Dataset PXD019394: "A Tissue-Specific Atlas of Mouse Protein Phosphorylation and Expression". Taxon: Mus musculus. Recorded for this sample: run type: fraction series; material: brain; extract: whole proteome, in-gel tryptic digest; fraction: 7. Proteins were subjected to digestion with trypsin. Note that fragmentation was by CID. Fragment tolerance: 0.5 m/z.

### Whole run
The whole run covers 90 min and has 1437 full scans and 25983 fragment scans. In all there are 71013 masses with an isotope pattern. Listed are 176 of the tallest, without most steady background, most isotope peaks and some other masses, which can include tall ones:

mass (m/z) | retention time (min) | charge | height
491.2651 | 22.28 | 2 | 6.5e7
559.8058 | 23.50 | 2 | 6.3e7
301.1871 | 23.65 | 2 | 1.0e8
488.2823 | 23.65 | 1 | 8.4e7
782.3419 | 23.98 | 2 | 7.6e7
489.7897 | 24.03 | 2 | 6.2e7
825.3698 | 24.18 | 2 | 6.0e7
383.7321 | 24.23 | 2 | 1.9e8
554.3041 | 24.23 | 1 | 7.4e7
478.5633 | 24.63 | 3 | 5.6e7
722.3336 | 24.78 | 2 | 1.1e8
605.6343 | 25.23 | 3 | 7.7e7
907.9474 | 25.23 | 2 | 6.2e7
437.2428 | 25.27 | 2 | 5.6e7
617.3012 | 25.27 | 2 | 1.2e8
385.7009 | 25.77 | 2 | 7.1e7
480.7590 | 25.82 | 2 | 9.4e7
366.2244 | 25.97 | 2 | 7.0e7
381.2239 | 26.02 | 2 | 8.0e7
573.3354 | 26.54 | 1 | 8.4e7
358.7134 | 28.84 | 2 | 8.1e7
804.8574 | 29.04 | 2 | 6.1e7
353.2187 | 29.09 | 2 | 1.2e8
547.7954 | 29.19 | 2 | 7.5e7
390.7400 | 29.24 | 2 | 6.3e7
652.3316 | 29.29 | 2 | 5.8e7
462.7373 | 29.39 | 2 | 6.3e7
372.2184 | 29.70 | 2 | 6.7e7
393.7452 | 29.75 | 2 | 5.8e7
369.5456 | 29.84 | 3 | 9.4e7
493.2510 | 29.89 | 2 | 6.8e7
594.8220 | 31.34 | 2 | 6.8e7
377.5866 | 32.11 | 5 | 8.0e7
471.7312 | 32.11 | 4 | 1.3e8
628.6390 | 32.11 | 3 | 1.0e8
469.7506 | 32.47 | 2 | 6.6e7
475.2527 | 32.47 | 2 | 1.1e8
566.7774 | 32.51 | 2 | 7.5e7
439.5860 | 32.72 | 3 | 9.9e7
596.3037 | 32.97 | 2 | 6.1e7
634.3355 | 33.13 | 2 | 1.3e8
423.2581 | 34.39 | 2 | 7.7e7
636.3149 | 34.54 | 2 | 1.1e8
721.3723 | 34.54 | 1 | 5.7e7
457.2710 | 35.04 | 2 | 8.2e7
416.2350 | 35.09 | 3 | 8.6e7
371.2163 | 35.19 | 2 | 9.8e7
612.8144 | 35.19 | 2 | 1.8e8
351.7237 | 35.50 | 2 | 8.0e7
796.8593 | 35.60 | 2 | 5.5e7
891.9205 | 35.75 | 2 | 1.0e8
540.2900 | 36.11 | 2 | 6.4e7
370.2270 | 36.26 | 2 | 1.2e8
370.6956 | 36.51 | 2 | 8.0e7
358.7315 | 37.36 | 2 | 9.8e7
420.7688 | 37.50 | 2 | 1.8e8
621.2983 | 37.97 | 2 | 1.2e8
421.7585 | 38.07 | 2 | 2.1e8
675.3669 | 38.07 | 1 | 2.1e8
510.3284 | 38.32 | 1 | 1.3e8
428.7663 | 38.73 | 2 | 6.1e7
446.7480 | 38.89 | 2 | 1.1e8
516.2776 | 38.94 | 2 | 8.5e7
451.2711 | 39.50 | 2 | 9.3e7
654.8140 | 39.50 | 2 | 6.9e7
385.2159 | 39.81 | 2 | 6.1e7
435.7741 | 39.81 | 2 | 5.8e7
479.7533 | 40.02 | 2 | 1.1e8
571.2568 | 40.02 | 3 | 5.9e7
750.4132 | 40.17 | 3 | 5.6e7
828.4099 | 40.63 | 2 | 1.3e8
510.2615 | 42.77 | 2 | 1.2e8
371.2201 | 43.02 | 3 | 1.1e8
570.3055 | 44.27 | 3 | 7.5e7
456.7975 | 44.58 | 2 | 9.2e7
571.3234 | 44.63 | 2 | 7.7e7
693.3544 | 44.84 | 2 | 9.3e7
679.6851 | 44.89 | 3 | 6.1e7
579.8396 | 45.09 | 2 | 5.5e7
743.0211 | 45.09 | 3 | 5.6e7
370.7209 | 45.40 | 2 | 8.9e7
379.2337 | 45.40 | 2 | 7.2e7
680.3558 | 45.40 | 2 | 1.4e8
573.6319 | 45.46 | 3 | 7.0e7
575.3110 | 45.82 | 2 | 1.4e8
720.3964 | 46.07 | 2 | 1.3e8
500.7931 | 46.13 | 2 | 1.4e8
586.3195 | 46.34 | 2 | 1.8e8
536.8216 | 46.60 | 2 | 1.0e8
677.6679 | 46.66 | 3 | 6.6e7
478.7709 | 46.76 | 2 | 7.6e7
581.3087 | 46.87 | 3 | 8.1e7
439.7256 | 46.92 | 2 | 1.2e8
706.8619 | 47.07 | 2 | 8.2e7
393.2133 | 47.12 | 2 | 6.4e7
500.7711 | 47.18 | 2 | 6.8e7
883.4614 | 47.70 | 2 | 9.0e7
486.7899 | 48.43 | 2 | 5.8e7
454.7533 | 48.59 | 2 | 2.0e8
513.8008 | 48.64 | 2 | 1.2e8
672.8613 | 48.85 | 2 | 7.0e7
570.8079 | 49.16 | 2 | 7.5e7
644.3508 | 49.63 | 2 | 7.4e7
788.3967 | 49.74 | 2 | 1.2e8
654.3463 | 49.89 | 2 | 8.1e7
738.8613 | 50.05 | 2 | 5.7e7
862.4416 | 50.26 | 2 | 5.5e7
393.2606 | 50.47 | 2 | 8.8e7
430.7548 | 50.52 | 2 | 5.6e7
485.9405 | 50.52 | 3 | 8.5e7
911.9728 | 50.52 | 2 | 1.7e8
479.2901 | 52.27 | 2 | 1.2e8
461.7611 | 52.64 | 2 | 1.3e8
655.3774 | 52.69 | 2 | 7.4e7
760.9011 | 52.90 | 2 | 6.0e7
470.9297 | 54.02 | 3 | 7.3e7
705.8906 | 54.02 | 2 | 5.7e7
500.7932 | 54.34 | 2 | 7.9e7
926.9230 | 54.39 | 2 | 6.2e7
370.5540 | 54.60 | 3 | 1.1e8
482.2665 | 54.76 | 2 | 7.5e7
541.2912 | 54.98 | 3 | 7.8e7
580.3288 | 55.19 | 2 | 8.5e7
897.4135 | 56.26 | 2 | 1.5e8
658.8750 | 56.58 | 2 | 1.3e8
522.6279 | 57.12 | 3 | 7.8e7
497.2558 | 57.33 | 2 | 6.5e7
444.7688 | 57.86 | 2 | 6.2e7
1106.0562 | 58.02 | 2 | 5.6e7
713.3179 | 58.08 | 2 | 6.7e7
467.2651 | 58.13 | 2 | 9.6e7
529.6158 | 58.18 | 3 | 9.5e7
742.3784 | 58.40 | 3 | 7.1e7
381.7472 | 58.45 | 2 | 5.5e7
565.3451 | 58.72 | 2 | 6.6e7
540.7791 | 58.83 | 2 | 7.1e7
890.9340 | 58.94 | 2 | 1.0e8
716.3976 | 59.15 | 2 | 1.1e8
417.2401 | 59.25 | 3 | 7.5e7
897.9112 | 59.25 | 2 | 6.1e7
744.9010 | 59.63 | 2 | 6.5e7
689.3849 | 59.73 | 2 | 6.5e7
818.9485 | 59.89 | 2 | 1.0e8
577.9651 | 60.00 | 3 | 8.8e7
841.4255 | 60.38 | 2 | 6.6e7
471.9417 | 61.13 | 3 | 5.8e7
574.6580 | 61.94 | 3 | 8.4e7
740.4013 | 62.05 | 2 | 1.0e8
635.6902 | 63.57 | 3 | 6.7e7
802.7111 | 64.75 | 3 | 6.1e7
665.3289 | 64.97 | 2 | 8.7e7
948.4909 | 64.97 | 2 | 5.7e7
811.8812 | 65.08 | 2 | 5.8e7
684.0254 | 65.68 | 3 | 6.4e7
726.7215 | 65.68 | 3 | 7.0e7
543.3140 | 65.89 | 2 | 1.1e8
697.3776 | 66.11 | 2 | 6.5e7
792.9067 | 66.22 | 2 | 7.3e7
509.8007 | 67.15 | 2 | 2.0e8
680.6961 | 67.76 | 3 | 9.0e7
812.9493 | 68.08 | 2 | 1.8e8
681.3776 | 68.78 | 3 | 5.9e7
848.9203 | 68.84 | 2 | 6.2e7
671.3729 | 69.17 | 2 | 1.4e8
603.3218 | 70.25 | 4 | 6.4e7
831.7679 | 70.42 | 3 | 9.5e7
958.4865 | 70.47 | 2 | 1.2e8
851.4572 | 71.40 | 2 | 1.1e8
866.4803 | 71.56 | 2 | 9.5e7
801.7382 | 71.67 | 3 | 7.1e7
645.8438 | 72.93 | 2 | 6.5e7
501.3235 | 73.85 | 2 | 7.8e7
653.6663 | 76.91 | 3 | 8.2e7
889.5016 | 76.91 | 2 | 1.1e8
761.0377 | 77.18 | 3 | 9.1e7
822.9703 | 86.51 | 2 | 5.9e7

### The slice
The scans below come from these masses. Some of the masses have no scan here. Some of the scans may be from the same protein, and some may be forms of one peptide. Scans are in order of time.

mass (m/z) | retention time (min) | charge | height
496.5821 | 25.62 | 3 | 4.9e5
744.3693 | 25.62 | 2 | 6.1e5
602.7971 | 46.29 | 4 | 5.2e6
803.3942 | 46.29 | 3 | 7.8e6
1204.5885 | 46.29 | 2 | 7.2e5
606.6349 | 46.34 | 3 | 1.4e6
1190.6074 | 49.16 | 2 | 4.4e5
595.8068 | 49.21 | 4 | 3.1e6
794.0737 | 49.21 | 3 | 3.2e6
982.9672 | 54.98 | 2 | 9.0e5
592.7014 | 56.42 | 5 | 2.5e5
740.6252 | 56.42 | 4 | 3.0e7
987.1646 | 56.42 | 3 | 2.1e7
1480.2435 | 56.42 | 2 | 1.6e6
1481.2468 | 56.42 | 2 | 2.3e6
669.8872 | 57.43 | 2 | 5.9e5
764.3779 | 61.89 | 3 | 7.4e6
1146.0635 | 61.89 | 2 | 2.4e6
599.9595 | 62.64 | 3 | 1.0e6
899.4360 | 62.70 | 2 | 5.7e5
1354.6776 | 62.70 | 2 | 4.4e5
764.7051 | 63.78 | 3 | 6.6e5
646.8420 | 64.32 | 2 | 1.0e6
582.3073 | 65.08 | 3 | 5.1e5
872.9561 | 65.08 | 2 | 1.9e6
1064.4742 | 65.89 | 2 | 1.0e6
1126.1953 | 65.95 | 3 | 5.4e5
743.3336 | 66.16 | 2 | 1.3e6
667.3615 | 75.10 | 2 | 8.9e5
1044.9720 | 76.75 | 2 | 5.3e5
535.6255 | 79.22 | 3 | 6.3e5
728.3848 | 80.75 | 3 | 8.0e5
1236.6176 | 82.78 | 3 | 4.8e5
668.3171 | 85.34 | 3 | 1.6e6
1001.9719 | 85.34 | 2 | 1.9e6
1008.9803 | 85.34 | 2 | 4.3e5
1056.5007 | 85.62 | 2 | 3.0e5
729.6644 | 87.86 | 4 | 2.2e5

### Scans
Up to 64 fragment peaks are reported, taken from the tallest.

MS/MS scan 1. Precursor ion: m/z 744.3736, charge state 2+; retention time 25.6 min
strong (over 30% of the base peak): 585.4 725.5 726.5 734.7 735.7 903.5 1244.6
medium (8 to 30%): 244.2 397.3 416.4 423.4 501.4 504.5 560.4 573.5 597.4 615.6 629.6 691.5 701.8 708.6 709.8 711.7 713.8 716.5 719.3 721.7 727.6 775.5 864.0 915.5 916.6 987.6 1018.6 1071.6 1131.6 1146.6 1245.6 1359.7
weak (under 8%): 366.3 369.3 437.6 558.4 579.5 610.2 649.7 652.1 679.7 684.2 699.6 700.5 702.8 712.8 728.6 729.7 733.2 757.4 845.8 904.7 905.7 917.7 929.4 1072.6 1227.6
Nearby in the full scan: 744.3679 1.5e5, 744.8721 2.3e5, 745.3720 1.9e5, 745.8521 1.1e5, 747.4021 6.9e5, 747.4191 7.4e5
Plausible peptides:
#1 KNVQDGASDSEIPK	confident
Source protein: Katanin p60 ATPase-containing subunit A-like 1 (Katnal1, Q8K0T4)
Explained peaks: b12 = 1244.6, y9 = 903.5, b5 = 585.4, y5 = 573.5, b9 = 915.5, y13 = 1359.7, y2 = 244.2, y10 = 1018.6, b11 = 1131.6, y7 = 775.5, y11 = 1146.6, b9 isotope = 916.6, y9 isotope = 904.7, y7-18 = 757.4

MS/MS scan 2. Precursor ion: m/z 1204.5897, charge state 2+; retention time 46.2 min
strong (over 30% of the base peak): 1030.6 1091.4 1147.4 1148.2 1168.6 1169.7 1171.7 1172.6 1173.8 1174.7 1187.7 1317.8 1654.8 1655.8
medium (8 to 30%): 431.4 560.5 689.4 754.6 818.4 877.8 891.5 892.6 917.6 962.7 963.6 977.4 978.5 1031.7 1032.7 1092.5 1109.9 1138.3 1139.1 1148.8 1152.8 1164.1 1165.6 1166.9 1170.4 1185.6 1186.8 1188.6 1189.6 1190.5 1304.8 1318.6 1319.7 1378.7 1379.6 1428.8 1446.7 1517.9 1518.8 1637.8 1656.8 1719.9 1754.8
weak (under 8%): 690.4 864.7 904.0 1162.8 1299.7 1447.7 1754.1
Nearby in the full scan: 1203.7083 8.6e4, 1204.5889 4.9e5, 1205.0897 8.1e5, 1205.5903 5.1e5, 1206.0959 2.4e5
Plausible peptides:
#1 DLGAVAQVHAEN(deam)GDIVEEEQKR	probable
Source protein: Dihydropyrimidinase-related protein 4 (Dpysl4, O35098)
Explained peaks: y21^2+ = 1147.4, y8 = 1030.6, b11 = 1091.4, y14 = 1654.8, y11 = 1317.8, y14 isotope = 1655.8, y8 isotope = 1031.7, y13 = 1517.9, y11 isotope = 1318.6, y17^2+ = 977.4, b11 isotope = 1092.5, y21-18^2+ = 1138.3, b8 = 754.6, y7 = 917.6, y5 = 689.4, y13 isotope = 1518.8, b9 = 891.5, b10 = 962.7, b14 isotope = 1379.6, b14 = 1378.7, y3 = 431.4, y4 = 560.5, y12 = 1446.7, b17 = 1719.9, y14-17 = 1637.8, y6 = 818.4, y10-17 = 1185.6, y15^2+ = 877.8, y12-18 = 1428.8, y12 isotope = 1447.7, y5 isotope = 690.4, y11-18 = 1299.7, y15 = 1754.1

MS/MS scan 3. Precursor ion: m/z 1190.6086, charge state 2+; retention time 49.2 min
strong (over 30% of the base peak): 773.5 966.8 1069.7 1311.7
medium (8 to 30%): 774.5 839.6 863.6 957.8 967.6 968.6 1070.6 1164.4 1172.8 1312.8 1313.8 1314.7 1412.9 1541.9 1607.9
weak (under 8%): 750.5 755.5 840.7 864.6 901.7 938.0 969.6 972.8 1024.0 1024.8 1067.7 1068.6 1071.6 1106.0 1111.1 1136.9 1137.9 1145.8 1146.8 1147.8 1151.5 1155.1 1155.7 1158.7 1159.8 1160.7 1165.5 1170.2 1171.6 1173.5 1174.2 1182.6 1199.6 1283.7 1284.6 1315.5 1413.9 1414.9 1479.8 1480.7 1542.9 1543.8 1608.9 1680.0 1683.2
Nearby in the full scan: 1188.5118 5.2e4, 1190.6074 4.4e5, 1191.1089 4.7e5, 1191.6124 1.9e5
Plausible peptides:
#1 GLYDGPVHEVMLPAKPGSGTQAR	confident
Source protein: Dihydropyrimidinase-related protein 4 (Dpysl4, O35098)
Explained peaks: y19^2+ = 966.8, y11 = 1069.7, y8 = 773.5, b12 = 1311.7, y11 isotope = 1070.6, b12 isotope = 1312.8, y13 = 1313.8, b15 = 1607.9, y8 isotope = 774.5, y13 isotope = 1314.7, y19-18^2+ = 957.8, y14 = 1412.9, b9 = 968.6, b8 = 839.6, y15 = 1541.9, b15 isotope = 1608.9, b10 = 1067.7, y14 isotope = 1413.9, y15 isotope = 1542.9, y10 = 972.8, b9 isotope = 969.6, b10 isotope = 1068.6, y9 = 901.7, b8 isotope = 840.7, y8-18 = 755.5, b14 = 1479.8

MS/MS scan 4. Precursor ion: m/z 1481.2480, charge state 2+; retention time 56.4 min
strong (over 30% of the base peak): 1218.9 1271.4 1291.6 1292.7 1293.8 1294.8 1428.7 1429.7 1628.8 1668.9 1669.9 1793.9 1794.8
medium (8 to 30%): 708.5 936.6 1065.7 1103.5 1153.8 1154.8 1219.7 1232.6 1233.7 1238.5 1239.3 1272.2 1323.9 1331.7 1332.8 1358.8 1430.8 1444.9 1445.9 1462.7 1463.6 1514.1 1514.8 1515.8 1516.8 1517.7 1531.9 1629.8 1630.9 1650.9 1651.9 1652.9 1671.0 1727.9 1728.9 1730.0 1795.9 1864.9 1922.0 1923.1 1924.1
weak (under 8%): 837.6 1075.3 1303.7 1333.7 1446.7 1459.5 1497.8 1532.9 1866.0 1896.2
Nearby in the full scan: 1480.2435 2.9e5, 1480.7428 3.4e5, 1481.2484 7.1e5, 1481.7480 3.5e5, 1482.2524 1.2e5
Plausible peptides:
#1 LLEQGITGPEGHVLSHPEEVEAEAVYR via the M+2 peak	confident
Source protein: Dihydropyrimidinase-related protein 4 (Dpysl4, O35098)
Explained peaks: y11 = 1291.6, y11 isotope = 1292.7, y14 = 1628.8, y12 = 1428.7, b16 = 1668.9, b16 isotope = 1669.9, y21^2+ = 1153.8, b13 = 1331.7, y14 isotope = 1629.8, b14 = 1444.9, y13 = 1515.8, b12 = 1232.6, b16-17 = 1651.9, y17 = 1922.0, b14 isotope = 1445.9, y19-18^2+ or y9 = 1065.7, b16-18 = 1650.9, y17 isotope = 1923.1, b13 isotope = 1332.8, b12 isotope = 1233.7, y15 isotope = 1728.9, b16-17 isotope = 1652.9, y6 = 708.5, y8 = 936.6, y15 = 1727.9, b15-17 = 1514.8, y16 = 1864.9, b15 = 1531.9, y7 = 837.6, y13-18 = 1497.8, y16 isotope = 1866.0, b15 isotope = 1532.9, a13 = 1303.7

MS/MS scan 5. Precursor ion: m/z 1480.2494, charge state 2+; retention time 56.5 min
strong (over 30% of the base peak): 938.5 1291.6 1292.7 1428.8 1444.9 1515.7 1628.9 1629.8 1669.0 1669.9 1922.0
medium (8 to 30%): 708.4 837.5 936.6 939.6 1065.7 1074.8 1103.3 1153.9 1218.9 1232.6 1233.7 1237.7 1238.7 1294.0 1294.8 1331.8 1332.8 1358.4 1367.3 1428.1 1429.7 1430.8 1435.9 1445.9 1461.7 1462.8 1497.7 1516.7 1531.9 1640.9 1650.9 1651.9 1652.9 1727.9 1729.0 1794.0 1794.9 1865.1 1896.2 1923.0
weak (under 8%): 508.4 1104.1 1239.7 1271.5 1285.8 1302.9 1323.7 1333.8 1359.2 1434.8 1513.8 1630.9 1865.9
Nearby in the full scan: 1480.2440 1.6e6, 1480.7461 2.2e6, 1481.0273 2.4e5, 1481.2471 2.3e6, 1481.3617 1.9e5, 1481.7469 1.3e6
Plausible peptides:
#1 LLEQGITGPEGHVLSHPEEVEAEAVYR	confident
Source protein: Dihydropyrimidinase-related protein 4 (Dpysl4, O35098)
Explained peaks: y11 = 1291.6, y11 isotope = 1292.7, b16 = 1669.0, y14 = 1628.9, y14 isotope = 1629.8, y17 = 1922.0, y13 = 1515.7, y12 = 1428.8, b14 = 1444.9, b16 isotope = 1669.9, y13 isotope = 1516.7, y21^2+ = 1153.9, y8 = 936.6, y12 isotope = 1429.7, y17 isotope = 1923.0, b13 = 1331.8, b12 = 1232.6, y15 = 1727.9, y15 isotope = 1729.0, y20^2+ = 1103.3, y6 = 708.4, y23^2+ = 1238.7, b12 isotope = 1233.7, b16-18 = 1650.9, b14 isotope = 1445.9, y25-18^2+ = 1358.4, y16 = 1865.1, y9 = 1065.7, b15 = 1531.9, y7 = 837.5, y25^2+ = 1367.3, y19^2+ = 1074.8, y13-18 = 1497.7, y4 = 508.4, y16 isotope = 1865.9, b15-18 = 1513.8

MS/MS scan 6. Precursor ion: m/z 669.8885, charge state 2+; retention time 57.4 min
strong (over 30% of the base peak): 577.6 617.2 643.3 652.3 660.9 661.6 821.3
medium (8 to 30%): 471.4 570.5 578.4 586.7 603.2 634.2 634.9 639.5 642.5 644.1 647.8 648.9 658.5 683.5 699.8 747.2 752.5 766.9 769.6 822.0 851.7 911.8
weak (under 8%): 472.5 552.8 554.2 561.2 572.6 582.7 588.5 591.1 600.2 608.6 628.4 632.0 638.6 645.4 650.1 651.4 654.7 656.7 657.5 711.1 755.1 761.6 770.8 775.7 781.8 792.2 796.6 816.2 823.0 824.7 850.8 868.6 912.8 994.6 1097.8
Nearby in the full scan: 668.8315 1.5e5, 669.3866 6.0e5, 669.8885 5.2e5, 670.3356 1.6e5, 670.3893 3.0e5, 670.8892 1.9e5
Plausible peptides:
#1 QIGEN(deam)LIVPGGIK	probable
Source protein: Dihydropyrimidinase-related protein 4 (Dpysl4, O35098)
Explained peaks: precursor-18^2+ = 660.9, y5 = 471.4, y7 = 683.5, y6 = 570.5, b7 = 769.6, b7-17 = 752.5, b6-17 = 639.5, y11 = 1097.8, y8 = 796.6, y5 isotope = 472.5, b8 = 868.6, a6 = 628.4

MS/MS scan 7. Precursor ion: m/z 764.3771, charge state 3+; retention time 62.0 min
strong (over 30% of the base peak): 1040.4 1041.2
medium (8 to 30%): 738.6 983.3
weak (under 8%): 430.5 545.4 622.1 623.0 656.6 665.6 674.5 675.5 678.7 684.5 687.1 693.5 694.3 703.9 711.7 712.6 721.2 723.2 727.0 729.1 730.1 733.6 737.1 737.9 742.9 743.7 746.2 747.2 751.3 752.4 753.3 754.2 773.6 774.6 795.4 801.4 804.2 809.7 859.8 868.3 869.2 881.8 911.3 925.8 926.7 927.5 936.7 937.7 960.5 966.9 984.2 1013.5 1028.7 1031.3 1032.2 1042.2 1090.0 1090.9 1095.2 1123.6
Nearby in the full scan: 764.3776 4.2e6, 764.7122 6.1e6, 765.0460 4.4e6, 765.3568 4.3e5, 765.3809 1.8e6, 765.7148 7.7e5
Plausible peptides:
#1 IVNDDQSFHADLYVEDGLIK	confident
Source protein: Dihydropyrimidinase-related protein 4 (Dpysl4, O35098)
Explained peaks: y18^2+ = 1040.4, y17^2+ = 983.3, y8 = 936.7, y14^2+ = 804.2, y15^2+ = 868.3, y16^2+ = 925.8, y8 isotope = 937.7, y6 = 674.5, y7 = 773.6, b11^2+ = 622.1, b14^2+ = 809.7, y12^2+ = 687.1, y7 isotope = 774.6

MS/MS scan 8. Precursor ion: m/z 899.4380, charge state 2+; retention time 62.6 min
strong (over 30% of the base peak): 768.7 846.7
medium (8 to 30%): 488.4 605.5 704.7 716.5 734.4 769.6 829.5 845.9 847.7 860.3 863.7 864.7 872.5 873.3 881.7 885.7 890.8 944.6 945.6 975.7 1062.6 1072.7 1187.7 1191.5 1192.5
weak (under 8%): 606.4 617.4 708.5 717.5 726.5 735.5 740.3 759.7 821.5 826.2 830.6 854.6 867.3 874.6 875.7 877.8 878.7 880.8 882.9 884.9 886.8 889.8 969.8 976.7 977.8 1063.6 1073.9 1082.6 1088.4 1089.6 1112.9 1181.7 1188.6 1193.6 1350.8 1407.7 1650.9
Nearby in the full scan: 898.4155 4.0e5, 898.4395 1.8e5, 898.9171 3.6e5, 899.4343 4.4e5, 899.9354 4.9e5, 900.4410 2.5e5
Plausible peptides:
#1 FDGAGYDKDLVEALER	confident
Source protein: Katanin p60 ATPase-containing subunit A-like 1 (Katnal1, Q8K0T4)
Explained peaks: y14^2+ = 768.7, precursor-18^2+ = 890.8, y6 = 716.5, y8 = 944.6, y7 = 829.5, y9 = 1072.7, y10 = 1187.7, y12^2+ = 704.7, y4 = 488.4, y8 isotope = 945.6, y15^2+ = 826.2, y5 = 617.4, y9 isotope = 1073.9, y10 isotope = 1188.6, b10 = 1082.6, b11 = 1181.7, y15 = 1650.9, b7-18 = 708.5, y7 isotope = 830.6, y12 = 1407.7, y6 isotope = 717.5, y11 = 1350.8, b7 = 726.5

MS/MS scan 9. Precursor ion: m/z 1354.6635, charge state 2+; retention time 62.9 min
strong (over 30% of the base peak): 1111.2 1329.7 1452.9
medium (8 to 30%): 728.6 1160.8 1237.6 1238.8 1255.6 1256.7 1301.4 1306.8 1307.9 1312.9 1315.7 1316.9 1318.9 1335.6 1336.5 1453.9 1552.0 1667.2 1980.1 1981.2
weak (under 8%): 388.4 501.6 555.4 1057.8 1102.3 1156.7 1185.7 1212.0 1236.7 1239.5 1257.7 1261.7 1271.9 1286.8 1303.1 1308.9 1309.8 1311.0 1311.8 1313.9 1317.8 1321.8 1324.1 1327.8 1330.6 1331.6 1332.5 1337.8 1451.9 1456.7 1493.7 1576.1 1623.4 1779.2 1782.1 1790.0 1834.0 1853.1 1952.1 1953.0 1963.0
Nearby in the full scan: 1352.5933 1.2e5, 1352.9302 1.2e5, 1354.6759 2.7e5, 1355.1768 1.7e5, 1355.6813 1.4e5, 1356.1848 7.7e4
Plausible peptides:
#1 ANSDVPGDVADDVPVAQETVQVIPGSK via the M+1 peak	probable
Source protein: Oxysterol-binding protein-related protein 2 (Osbpl2, Q8BX94)
Explained peaks: y22^2+ = 1111.2, y14 = 1452.9, b13 = 1255.6, y14 isotope = 1453.9, y12-18 or b13-17 = 1238.8, y23^2+ = 1160.8, y16 = 1667.2, y15 = 1552.0, y26^2+ = 1318.9, y7 = 728.6, b14-17 isotope = 1336.5, b14-17 = 1335.6, b20 isotope = 1981.2, b13-18 = 1237.6, b20 = 1980.1, b15 = 1451.9, y10 = 1057.8, y5 = 501.6, y17 = 1782.1, y13-18 = 1337.8, y25^2+ = 1261.7, b20-17 = 1963.0, y11 = 1185.7, y18 = 1853.1, b12 = 1156.7

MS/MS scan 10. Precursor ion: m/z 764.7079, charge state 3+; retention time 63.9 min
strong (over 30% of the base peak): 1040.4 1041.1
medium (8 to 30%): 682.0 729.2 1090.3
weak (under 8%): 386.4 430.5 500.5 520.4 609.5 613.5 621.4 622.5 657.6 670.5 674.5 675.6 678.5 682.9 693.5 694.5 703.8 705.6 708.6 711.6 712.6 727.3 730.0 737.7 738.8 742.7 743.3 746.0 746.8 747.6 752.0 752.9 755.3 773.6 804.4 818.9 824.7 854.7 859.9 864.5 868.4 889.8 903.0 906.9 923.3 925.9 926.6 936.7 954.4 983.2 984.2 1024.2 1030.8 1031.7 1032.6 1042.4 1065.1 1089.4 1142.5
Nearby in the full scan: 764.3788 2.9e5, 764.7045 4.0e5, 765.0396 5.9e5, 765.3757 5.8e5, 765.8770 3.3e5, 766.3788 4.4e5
Plausible peptides:
#1 IVNDDQ(deam)SFHADLYVEDGLIK	unlikely
#2 IVN(deam)DDQSFHADLYVEDGLIK	unlikely
Source protein: Dihydropyrimidinase-related protein 4 (Dpysl4, O35098), if the peptide is right
Explained peaks for the first candidate: y18^2+ = 1040.4, y19^2+ = 1090.3, y6 = 674.5, y8 = 936.7, y6 isotope = 675.6

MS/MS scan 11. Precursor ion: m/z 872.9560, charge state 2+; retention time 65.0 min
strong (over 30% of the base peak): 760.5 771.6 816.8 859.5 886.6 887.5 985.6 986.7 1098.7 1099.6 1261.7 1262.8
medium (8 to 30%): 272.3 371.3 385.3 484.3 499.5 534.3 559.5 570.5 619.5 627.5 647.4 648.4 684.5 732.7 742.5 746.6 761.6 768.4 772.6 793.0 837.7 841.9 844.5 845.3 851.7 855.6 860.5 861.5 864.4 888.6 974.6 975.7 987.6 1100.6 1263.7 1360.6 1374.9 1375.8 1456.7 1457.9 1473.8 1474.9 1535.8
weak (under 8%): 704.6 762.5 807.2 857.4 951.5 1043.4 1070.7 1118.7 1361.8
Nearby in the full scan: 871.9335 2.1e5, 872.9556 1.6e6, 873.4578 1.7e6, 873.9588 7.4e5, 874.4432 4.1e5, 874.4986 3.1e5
Plausible peptides:
#1 LPC(cam)IYLVDSGGANLPR	confident
Source protein: Methylcrotonoyl-CoA carboxylase beta chain, mitochondrial (Mccc2, Q3ULD5)
Explained peaks: y9 = 886.6, y10 = 985.6, y8 = 771.6, y11 = 1098.7, y12 = 1261.7, b6 = 760.5, b7 = 859.5, y15^2+ = 816.8, y12 isotope = 1262.8, y9 isotope = 887.5, y10 isotope = 986.7, y11 isotope = 1099.6, b5 = 647.4, y7 = 684.5, b8 = 974.6, b14 = 1473.8, y8 isotope = 772.6, b6 isotope = 761.6, b14 isotope = 1474.9, b8 isotope = 975.7, b6-18 = 742.5, y13 = 1374.9, y6 = 627.5, b3 = 371.3, b7 isotope = 860.5, y5 = 570.5, y4 = 499.5, a5 = 619.5, y13 isotope = 1375.8, b5 isotope = 648.4, b4 = 484.3, y2 = 272.3, y3 = 385.3, b14-17 isotope = 1457.9, b14-17 = 1456.7, b10 = 1118.7

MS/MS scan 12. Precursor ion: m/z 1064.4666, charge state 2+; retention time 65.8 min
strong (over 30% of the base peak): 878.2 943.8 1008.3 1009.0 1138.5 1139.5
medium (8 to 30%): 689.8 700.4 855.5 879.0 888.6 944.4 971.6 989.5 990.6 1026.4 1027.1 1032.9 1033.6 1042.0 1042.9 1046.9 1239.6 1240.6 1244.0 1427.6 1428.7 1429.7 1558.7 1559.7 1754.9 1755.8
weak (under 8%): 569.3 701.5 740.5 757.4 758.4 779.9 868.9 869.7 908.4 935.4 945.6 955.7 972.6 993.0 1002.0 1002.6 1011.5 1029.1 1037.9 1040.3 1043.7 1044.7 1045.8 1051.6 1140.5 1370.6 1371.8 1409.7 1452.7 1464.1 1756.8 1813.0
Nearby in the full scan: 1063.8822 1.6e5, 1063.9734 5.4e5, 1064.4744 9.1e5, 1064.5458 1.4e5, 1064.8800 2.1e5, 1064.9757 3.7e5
Plausible peptides:
#1 LQMPVMGMTPADDFC(cam)QGTK via the M+1 peak	probable
Source protein: Dihydropyrimidinase-related protein 4 (Dpysl4, O35098)
Explained peaks: y16^2+ = 878.2, y10 = 1138.5, y17^2+ = 943.8, y10 isotope = 1139.5, y11 = 1239.6, y13 = 1427.6, b9 = 989.5, y13 isotope = 1428.7, y11 isotope = 1240.6, y16 = 1754.9, b9 isotope = 990.6, y14 = 1558.7, b8 = 888.6, y7 = 855.5, b6 = 700.4, y16 isotope = 1755.8, b9-18 = 971.6, y14 isotope = 1559.7, y16-18^2+ = 868.9, b7 = 757.4, b5 = 569.3, y13-18 = 1409.7, y14^2+ = 779.9, b6 isotope = 701.5, b7 isotope = 758.4

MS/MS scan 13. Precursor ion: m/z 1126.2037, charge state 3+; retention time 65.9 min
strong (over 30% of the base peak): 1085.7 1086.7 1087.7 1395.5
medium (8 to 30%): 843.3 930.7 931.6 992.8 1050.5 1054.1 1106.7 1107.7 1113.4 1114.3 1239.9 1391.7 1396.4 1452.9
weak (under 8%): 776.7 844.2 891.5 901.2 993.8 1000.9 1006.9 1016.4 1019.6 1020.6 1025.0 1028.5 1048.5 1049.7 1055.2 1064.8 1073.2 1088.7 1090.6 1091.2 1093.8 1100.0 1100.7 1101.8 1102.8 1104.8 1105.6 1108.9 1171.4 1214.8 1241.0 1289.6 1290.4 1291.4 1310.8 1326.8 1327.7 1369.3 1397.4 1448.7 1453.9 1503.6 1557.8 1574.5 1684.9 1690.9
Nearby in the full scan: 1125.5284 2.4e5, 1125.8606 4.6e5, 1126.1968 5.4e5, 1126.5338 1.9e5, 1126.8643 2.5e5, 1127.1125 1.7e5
Plausible peptides:
#1 EVELDPDVHLEDIADKTEGYSGADITN(deam)IC(cam)R via the M+1 peak	likely
#2 EVELDPDVHLEDIADKTEGYSGADITNIC(cam)R via the M+2 peak	unlikely
Source protein: Katanin p60 ATPase-containing subunit A-like 1 (Katnal1, Q8K0T4)
Explained peaks for the first candidate: y25^2+ = 1395.5, y15^2+ = 843.3, y22^2+ = 1239.9, y26^2+ = 1452.9, y10 = 1107.7, y18^2+ = 992.8, y19^2+ = 1050.5, b12 = 1391.7, b18^2+ = 1025.0, y23^2+ = 1289.6, b15 = 1690.9, y10 isotope = 1108.9

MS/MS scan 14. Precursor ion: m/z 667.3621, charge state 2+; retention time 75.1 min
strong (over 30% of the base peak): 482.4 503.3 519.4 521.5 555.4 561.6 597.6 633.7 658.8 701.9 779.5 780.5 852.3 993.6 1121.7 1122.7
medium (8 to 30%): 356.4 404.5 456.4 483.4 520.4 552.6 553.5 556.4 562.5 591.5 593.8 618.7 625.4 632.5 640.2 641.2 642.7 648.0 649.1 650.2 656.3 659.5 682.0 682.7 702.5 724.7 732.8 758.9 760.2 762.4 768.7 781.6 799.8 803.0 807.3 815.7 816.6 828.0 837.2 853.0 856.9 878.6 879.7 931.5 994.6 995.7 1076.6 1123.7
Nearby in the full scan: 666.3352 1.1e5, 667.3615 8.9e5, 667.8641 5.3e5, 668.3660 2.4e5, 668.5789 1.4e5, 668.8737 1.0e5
Plausible peptides:
#1 VLQDVFLDWAK	confident
Source protein: Cholesterol 24-hydroxylase (Cyp46a1, Q9WVK8)
Explained peaks: y9^2+ = 561.6, y6 = 779.5, y6 isotope = 780.5, y4 = 519.4, precursor-18^2+ = 658.8, y9 = 1121.7, b5 = 555.4, y8 = 993.6, y9 isotope = 1122.7, y5 = 632.5, b7 = 815.7, b6 = 702.5, y4 isotope = 520.4, y8 isotope = 994.6, b5 isotope = 556.4, y7 = 878.6, y3 = 404.5, y7 isotope = 879.7, b4 = 456.4

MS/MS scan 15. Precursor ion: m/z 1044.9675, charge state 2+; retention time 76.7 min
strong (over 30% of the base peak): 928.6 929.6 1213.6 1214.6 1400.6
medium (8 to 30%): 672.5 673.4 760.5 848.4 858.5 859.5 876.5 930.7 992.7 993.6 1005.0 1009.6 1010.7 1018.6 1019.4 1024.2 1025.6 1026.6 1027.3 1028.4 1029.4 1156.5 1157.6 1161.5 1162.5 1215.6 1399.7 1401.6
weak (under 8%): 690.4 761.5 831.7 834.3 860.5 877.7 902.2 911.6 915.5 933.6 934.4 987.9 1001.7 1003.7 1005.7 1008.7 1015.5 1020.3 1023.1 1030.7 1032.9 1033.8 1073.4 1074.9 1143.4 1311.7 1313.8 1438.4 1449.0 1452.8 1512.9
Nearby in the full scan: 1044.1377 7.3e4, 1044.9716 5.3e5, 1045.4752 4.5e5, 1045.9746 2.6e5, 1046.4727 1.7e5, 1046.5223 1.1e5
Plausible peptides:
#1 WTEC(cam)LWGIDPASYESFK	confident
Source protein: Oxysterol-binding protein-related protein 2 (Osbpl2, Q8BX94)
Explained peaks: y8 = 928.6, y11 = 1213.6, y11 isotope = 1214.6, y8 isotope = 929.6, y12 = 1399.7, b6 = 876.5, b9 = 1161.5, b8-18 = 1028.4, b9 isotope = 1162.5, b6-18 = 858.5, b8-18 isotope = 1029.4, y10 = 1156.5, y5 = 673.4, y10 isotope = 1157.6, a6 = 848.4, b5 = 690.4, b6 isotope = 877.7, b7-18 = 915.5, y13 = 1512.9, b11-18 = 1311.7, b9-18 = 1143.4

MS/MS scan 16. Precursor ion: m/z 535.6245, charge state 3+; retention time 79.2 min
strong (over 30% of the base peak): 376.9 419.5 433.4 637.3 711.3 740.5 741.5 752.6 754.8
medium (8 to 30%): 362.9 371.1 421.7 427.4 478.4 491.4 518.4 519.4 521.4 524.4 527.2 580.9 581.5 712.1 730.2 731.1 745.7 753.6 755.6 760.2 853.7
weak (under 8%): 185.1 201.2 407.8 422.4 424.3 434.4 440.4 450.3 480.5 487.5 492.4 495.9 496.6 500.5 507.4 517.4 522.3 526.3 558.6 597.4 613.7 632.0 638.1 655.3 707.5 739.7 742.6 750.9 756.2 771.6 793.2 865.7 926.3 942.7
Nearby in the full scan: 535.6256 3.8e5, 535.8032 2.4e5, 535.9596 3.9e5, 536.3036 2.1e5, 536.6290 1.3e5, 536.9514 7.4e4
Plausible peptides:
#1 PSFLLGHLPYFWK	confident
Source protein: Cholesterol 24-hydroxylase (Cyp46a1, Q9WVK8)
Explained peaks: y5 = 740.5, y11^2+ = 711.3, y12^2+ = 754.8, b7^2+ = 376.9, b8^2+ = 433.4, y5 isotope = 741.5, b11^2+ or y10^2+ = 637.3, b7 = 752.6, y8^2+ = 524.4, y6 = 853.7, b12^2+ = 730.2, b7 isotope = 753.6, y5^2+ = 371.1, y12-18^2+ = 745.7, y9^2+ = 580.9, y6^2+ or b4-18 = 427.4, y7^2+ = 495.9, b8 = 865.7, y3 = 480.5, b2 = 185.1, b5 = 558.6

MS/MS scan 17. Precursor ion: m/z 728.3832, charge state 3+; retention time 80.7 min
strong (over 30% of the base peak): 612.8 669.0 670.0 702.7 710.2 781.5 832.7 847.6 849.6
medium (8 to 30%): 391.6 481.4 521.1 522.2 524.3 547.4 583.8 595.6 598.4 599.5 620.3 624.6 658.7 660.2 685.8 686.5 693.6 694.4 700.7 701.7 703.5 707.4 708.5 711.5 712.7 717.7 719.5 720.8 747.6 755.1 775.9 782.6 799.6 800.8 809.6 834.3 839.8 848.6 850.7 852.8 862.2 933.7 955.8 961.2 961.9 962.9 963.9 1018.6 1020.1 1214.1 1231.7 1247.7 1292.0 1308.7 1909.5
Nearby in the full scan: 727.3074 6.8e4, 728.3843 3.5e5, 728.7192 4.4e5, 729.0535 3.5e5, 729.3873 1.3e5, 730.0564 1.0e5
Plausible peptides:
#1 IFGYPVGIIGNN(deam)GVLFSESAK	possible
#2 IFGYPVGIIGN(deam)NGVLFSESAK	unlikely
Source protein: Methylcrotonoyl-CoA carboxylase beta chain, mitochondrial (Mccc2, Q3ULD5), if the peptide is right
Explained peaks for the first candidate: y13^2+ = 669.0, b8 = 847.6, y12^2+ = 612.8, y7 = 781.5, y18^2+ = 933.7, y19^2+ = 961.9, y7 isotope = 782.6, b8 isotope = 848.6, y11^2+ = 583.8, y5 = 521.1, b4 = 481.4

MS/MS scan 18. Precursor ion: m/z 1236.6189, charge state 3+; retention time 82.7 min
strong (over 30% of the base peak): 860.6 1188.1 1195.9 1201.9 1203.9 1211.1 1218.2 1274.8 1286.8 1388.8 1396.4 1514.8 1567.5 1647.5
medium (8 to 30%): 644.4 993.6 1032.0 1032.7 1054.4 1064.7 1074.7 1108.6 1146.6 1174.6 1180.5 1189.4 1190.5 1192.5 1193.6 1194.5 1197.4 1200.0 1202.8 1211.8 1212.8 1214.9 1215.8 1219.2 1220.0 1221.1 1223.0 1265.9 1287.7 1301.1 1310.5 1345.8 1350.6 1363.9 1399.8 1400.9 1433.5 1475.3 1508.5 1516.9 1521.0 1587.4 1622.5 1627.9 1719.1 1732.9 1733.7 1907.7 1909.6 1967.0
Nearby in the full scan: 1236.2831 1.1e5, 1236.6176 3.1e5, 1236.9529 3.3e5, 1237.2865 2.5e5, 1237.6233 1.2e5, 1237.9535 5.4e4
Plausible peptides:
#1 EIGNC(cam)TQITNLDLQHNDLLDLPDTIGNLSSLNR via the M+1 peak	probable
Source protein: Leucine-rich repeat protein SHOC-2 (Shoc2, O88520)
Explained peaks: y12 = 1286.8, y25^2+ = 1396.4, y14 = 1514.8, b21^2+ = 1211.1, y28^2+ = 1567.5, y29^2+ = 1647.5, y8 = 860.6, y10 = 1074.7, y32^3+ = 1193.6, y13 = 1399.8, y27^2+ = 1516.9, y12 isotope = 1287.7, y19^2+ = 1054.4, y31^2+ = 1732.9, y24^2+ = 1345.8, b17 = 1967.0, y15 = 1627.9, y21^2+ = 1174.6

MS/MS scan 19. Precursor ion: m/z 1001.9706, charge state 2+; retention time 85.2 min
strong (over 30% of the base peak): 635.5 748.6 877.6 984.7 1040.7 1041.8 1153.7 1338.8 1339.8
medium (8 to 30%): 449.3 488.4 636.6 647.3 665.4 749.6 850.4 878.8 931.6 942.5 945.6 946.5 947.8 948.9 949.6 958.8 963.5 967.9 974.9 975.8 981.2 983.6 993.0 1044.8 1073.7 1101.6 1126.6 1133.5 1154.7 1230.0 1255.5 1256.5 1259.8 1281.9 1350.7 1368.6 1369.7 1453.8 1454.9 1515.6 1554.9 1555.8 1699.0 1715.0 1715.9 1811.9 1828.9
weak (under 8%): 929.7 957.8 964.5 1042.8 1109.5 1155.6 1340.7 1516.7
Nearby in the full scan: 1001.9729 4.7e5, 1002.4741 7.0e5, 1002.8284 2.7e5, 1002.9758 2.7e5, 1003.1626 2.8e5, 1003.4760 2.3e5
Plausible peptides:
#1 C(cam)QC(cam)TDGQIYEIFSLIR	confident
Source protein: Dihydropyrimidinase-related protein 4 (Dpysl4, O35098)
Explained peaks: y8 = 1040.7, y5 = 635.5, y9 = 1153.7, y11 = 1338.8, y6 = 748.6, y7 = 877.6, y11 isotope = 1339.8, y8 isotope = 1041.8, y4 = 488.4, y9 isotope = 1154.7, b8 = 963.5, y14 = 1715.0, y13 = 1554.9, b11 = 1368.6, y12 isotope = 1454.9, b12 = 1515.6, y12 = 1453.8, b10 = 1255.5, b5 = 665.4, y6 isotope = 749.6, b8-17 = 946.5, y5 isotope = 636.6, b7 = 850.4, y7 isotope = 878.8, y10 = 1281.9, y13 isotope = 1555.8, precursor-18^2+ = 993.0, b11 isotope = 1369.7, b9 = 1126.6, b3 = 449.3, b5-18 = 647.3, b11-18 = 1350.7, b8-18 = 945.6, b10 isotope = 1256.5, b14-17 = 1699.0, b15 = 1828.9, b15-17 = 1811.9, b8 isotope = 964.5, b12 isotope = 1516.7, b9-17 = 1109.5

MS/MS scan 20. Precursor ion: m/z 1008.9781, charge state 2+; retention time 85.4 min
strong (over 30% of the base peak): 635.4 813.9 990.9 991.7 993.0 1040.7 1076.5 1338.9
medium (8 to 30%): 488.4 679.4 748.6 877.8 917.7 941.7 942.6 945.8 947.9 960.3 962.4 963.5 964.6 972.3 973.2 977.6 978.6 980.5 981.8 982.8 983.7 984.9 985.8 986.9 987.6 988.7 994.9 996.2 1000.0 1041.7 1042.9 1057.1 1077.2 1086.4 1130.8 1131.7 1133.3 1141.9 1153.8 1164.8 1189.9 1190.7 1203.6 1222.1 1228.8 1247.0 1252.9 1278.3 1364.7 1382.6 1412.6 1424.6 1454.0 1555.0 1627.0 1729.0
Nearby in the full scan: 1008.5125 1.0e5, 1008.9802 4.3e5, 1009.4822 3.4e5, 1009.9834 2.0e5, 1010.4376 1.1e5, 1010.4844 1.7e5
Relative to scan 19, this peptide measures about 14.02 Da heavier. Shared peaks include that scan's y4, y5, y6, y8, y9, y11, y12 and y13. Shifted by that mass: scan 19's b5 to 679.4, b8 to 977.6, b11 to 1382.6.
Plausible peptides:
#1 C(pam)QC(cam)TDGQIYEIFSLIR	likely
Source protein: Dihydropyrimidinase-related protein 4 (Dpysl4, O35098), if the peptide is right
Explained peaks: y8 = 1040.7, y5 = 635.4, y11 = 1338.9, y9 = 1153.8, precursor-18^2+ = 1000.0, y6 = 748.6, b8 = 977.6, y12 = 1454.0, y4 = 488.4, y13 = 1555.0, b11 = 1382.6, b11-18 = 1364.7, b8 isotope = 978.6, y8 isotope = 1041.7, b5 = 679.4

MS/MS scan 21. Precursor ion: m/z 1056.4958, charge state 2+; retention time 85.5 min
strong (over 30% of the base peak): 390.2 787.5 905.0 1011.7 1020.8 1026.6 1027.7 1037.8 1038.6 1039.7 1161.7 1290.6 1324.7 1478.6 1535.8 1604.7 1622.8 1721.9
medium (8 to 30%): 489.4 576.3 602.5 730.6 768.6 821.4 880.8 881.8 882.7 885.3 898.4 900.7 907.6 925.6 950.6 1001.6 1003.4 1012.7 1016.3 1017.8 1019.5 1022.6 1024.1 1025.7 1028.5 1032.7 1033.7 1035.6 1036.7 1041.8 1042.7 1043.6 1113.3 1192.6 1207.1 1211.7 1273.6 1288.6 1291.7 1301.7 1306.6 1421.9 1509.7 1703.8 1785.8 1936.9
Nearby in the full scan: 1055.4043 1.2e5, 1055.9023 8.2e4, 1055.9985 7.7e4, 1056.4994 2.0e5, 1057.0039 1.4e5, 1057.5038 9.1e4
Plausible peptides:
#1 EADFLGGMEC(cam)TLGQIVSQR via the M+1 peak	confident
Source protein: Copine-4 (Cpne4, Q8BLR2)
Explained peaks: y7 = 787.5, y14 = 1535.8, b16 = 1721.9, y10 = 1161.7, y11 = 1290.6, b12 = 1324.7, y3 = 390.2, b15 = 1622.8, y13 = 1478.6, b12-18 = 1306.6, y5 = 602.5, y8 = 900.7, y4 = 489.4, y9 = 1001.6, b14 = 1509.7, b16-18 = 1703.8, b9 = 950.6, y11 isotope = 1291.7, b8 = 821.4, b11 = 1211.7, y12 = 1421.9, b18 = 1936.9, y14^2+ = 768.6, y6 = 730.6, b5 = 576.3

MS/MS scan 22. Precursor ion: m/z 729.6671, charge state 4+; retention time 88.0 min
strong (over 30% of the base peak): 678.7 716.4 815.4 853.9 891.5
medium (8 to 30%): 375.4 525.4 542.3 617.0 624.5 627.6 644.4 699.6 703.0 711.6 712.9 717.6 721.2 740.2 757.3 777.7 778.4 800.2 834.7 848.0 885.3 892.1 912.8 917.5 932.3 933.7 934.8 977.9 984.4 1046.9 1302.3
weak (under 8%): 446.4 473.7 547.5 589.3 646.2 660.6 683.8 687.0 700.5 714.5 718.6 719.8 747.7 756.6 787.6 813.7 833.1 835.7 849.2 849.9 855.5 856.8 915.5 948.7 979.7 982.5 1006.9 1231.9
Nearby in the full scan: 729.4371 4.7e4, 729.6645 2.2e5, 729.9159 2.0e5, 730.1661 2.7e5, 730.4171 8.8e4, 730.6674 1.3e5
Plausible peptides: not identified

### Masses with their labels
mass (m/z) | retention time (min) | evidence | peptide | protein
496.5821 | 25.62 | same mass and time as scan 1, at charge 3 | KNVQDGASDSEIPK | Katnal1
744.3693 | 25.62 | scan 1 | KNVQDGASDSEIPK | Katnal1
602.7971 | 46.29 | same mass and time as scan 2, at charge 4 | DLGAVAQVHAEN(deam)GDIVEEEQKR | Dpysl4
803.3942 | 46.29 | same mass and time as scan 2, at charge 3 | DLGAVAQVHAEN(deam)GDIVEEEQKR | Dpysl4
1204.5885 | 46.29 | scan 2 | DLGAVAQVHAEN(deam)GDIVEEEQKR | Dpysl4
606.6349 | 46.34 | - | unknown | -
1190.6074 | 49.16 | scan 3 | GLYDGPVHEVMLPAKPGSGTQAR | Dpysl4
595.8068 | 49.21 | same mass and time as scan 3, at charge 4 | GLYDGPVHEVMLPAKPGSGTQAR | Dpysl4
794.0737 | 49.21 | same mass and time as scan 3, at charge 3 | GLYDGPVHEVMLPAKPGSGTQAR | Dpysl4
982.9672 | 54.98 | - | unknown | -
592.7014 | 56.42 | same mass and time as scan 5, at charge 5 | LLEQGITGPEGHVLSHPEEVEAEAVYR | Dpysl4
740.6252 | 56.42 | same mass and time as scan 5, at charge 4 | LLEQGITGPEGHVLSHPEEVEAEAVYR | Dpysl4
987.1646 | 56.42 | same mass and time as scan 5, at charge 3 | LLEQGITGPEGHVLSHPEEVEAEAVYR | Dpysl4
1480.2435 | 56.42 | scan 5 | LLEQGITGPEGHVLSHPEEVEAEAVYR | Dpysl4
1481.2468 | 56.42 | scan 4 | LLEQGITGPEGHVLSHPEEVEAEAVYR via the M+2 peak | Dpysl4
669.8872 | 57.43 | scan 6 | QIGEN(deam)LIVPGGIK | Dpysl4
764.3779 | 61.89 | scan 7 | IVNDDQSFHADLYVEDGLIK | Dpysl4
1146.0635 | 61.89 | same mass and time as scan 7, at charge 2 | IVNDDQSFHADLYVEDGLIK | Dpysl4
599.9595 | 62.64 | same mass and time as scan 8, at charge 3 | FDGAGYDKDLVEALER | Katnal1
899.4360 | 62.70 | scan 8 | FDGAGYDKDLVEALER | Katnal1
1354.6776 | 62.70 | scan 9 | ANSDVPGDVADDVPVAQETVQVIPGSK via the M+1 peak | Osbpl2
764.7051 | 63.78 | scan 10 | IVNDDQ(deam)SFHADLYVEDGLIK (only a guess) | Dpysl4, if the peptide is right
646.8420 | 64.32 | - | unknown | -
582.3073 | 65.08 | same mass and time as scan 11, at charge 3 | LPC(cam)IYLVDSGGANLPR | Mccc2
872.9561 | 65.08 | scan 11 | LPC(cam)IYLVDSGGANLPR | Mccc2
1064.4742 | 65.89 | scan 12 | LQMPVMGMTPADDFC(cam)QGTK via the M+1 peak | Dpysl4
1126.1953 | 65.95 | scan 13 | EVELDPDVHLEDIADKTEGYSGADITN(deam)IC(cam)R via the M+1 peak (uncertain) | Katnal1
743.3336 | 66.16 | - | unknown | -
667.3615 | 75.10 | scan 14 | VLQDVFLDWAK | Cyp46a1
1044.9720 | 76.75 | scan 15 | WTEC(cam)LWGIDPASYESFK | Osbpl2
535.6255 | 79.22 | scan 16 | PSFLLGHLPYFWK | Cyp46a1
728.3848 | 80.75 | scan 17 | IFGYPVGIIGNN(deam)GVLFSESAK (uncertain) | Mccc2, if the peptide is right
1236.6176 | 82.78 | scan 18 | EIGNC(cam)TQITNLDLQHNDLLDLPDTIGNLSSLNR via the M+1 peak | Shoc2
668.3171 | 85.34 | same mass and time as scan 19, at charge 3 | C(cam)QC(cam)TDGQIYEIFSLIR | Dpysl4
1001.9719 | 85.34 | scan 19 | C(cam)QC(cam)TDGQIYEIFSLIR | Dpysl4
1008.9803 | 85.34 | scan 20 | C(pam)QC(cam)TDGQIYEIFSLIR (uncertain) | Dpysl4, if the peptide is right
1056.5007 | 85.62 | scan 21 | EADFLGGMEC(cam)TLGQIVSQR via the M+1 peak | Cpne4
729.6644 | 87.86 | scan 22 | unknown | -

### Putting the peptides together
- Scans 1, 8 and 13: 3 peptides of Katanin p60 ATPase-containing subunit A-like 1 (Katnal1, Q8K0T4). These scans cover residues 165-194 and 394-423 of its 488 residues.
- Scans 2, 3, 4, 5, 6, 7, 12 and 19: 7 peptides of Dihydropyrimidinase-related protein 4 (Dpysl4, O35098). These scans cover residues 24-56, 76-94, 174-238 and 497-519 of its 572 residues. Scans 10 and 20 may belong here too.
- Scans 9 and 15: 2 peptides of Oxysterol-binding protein-related protein 2 (Osbpl2, Q8BX94). These scans cover residues 302-318 and 339-365 of its 484 residues.
- Scans 14 and 16: 2 peptides of Cholesterol 24-hydroxylase (Cyp46a1, Q9WVK8). These scans cover residues 39-51 and 59-69 of its 500 residues.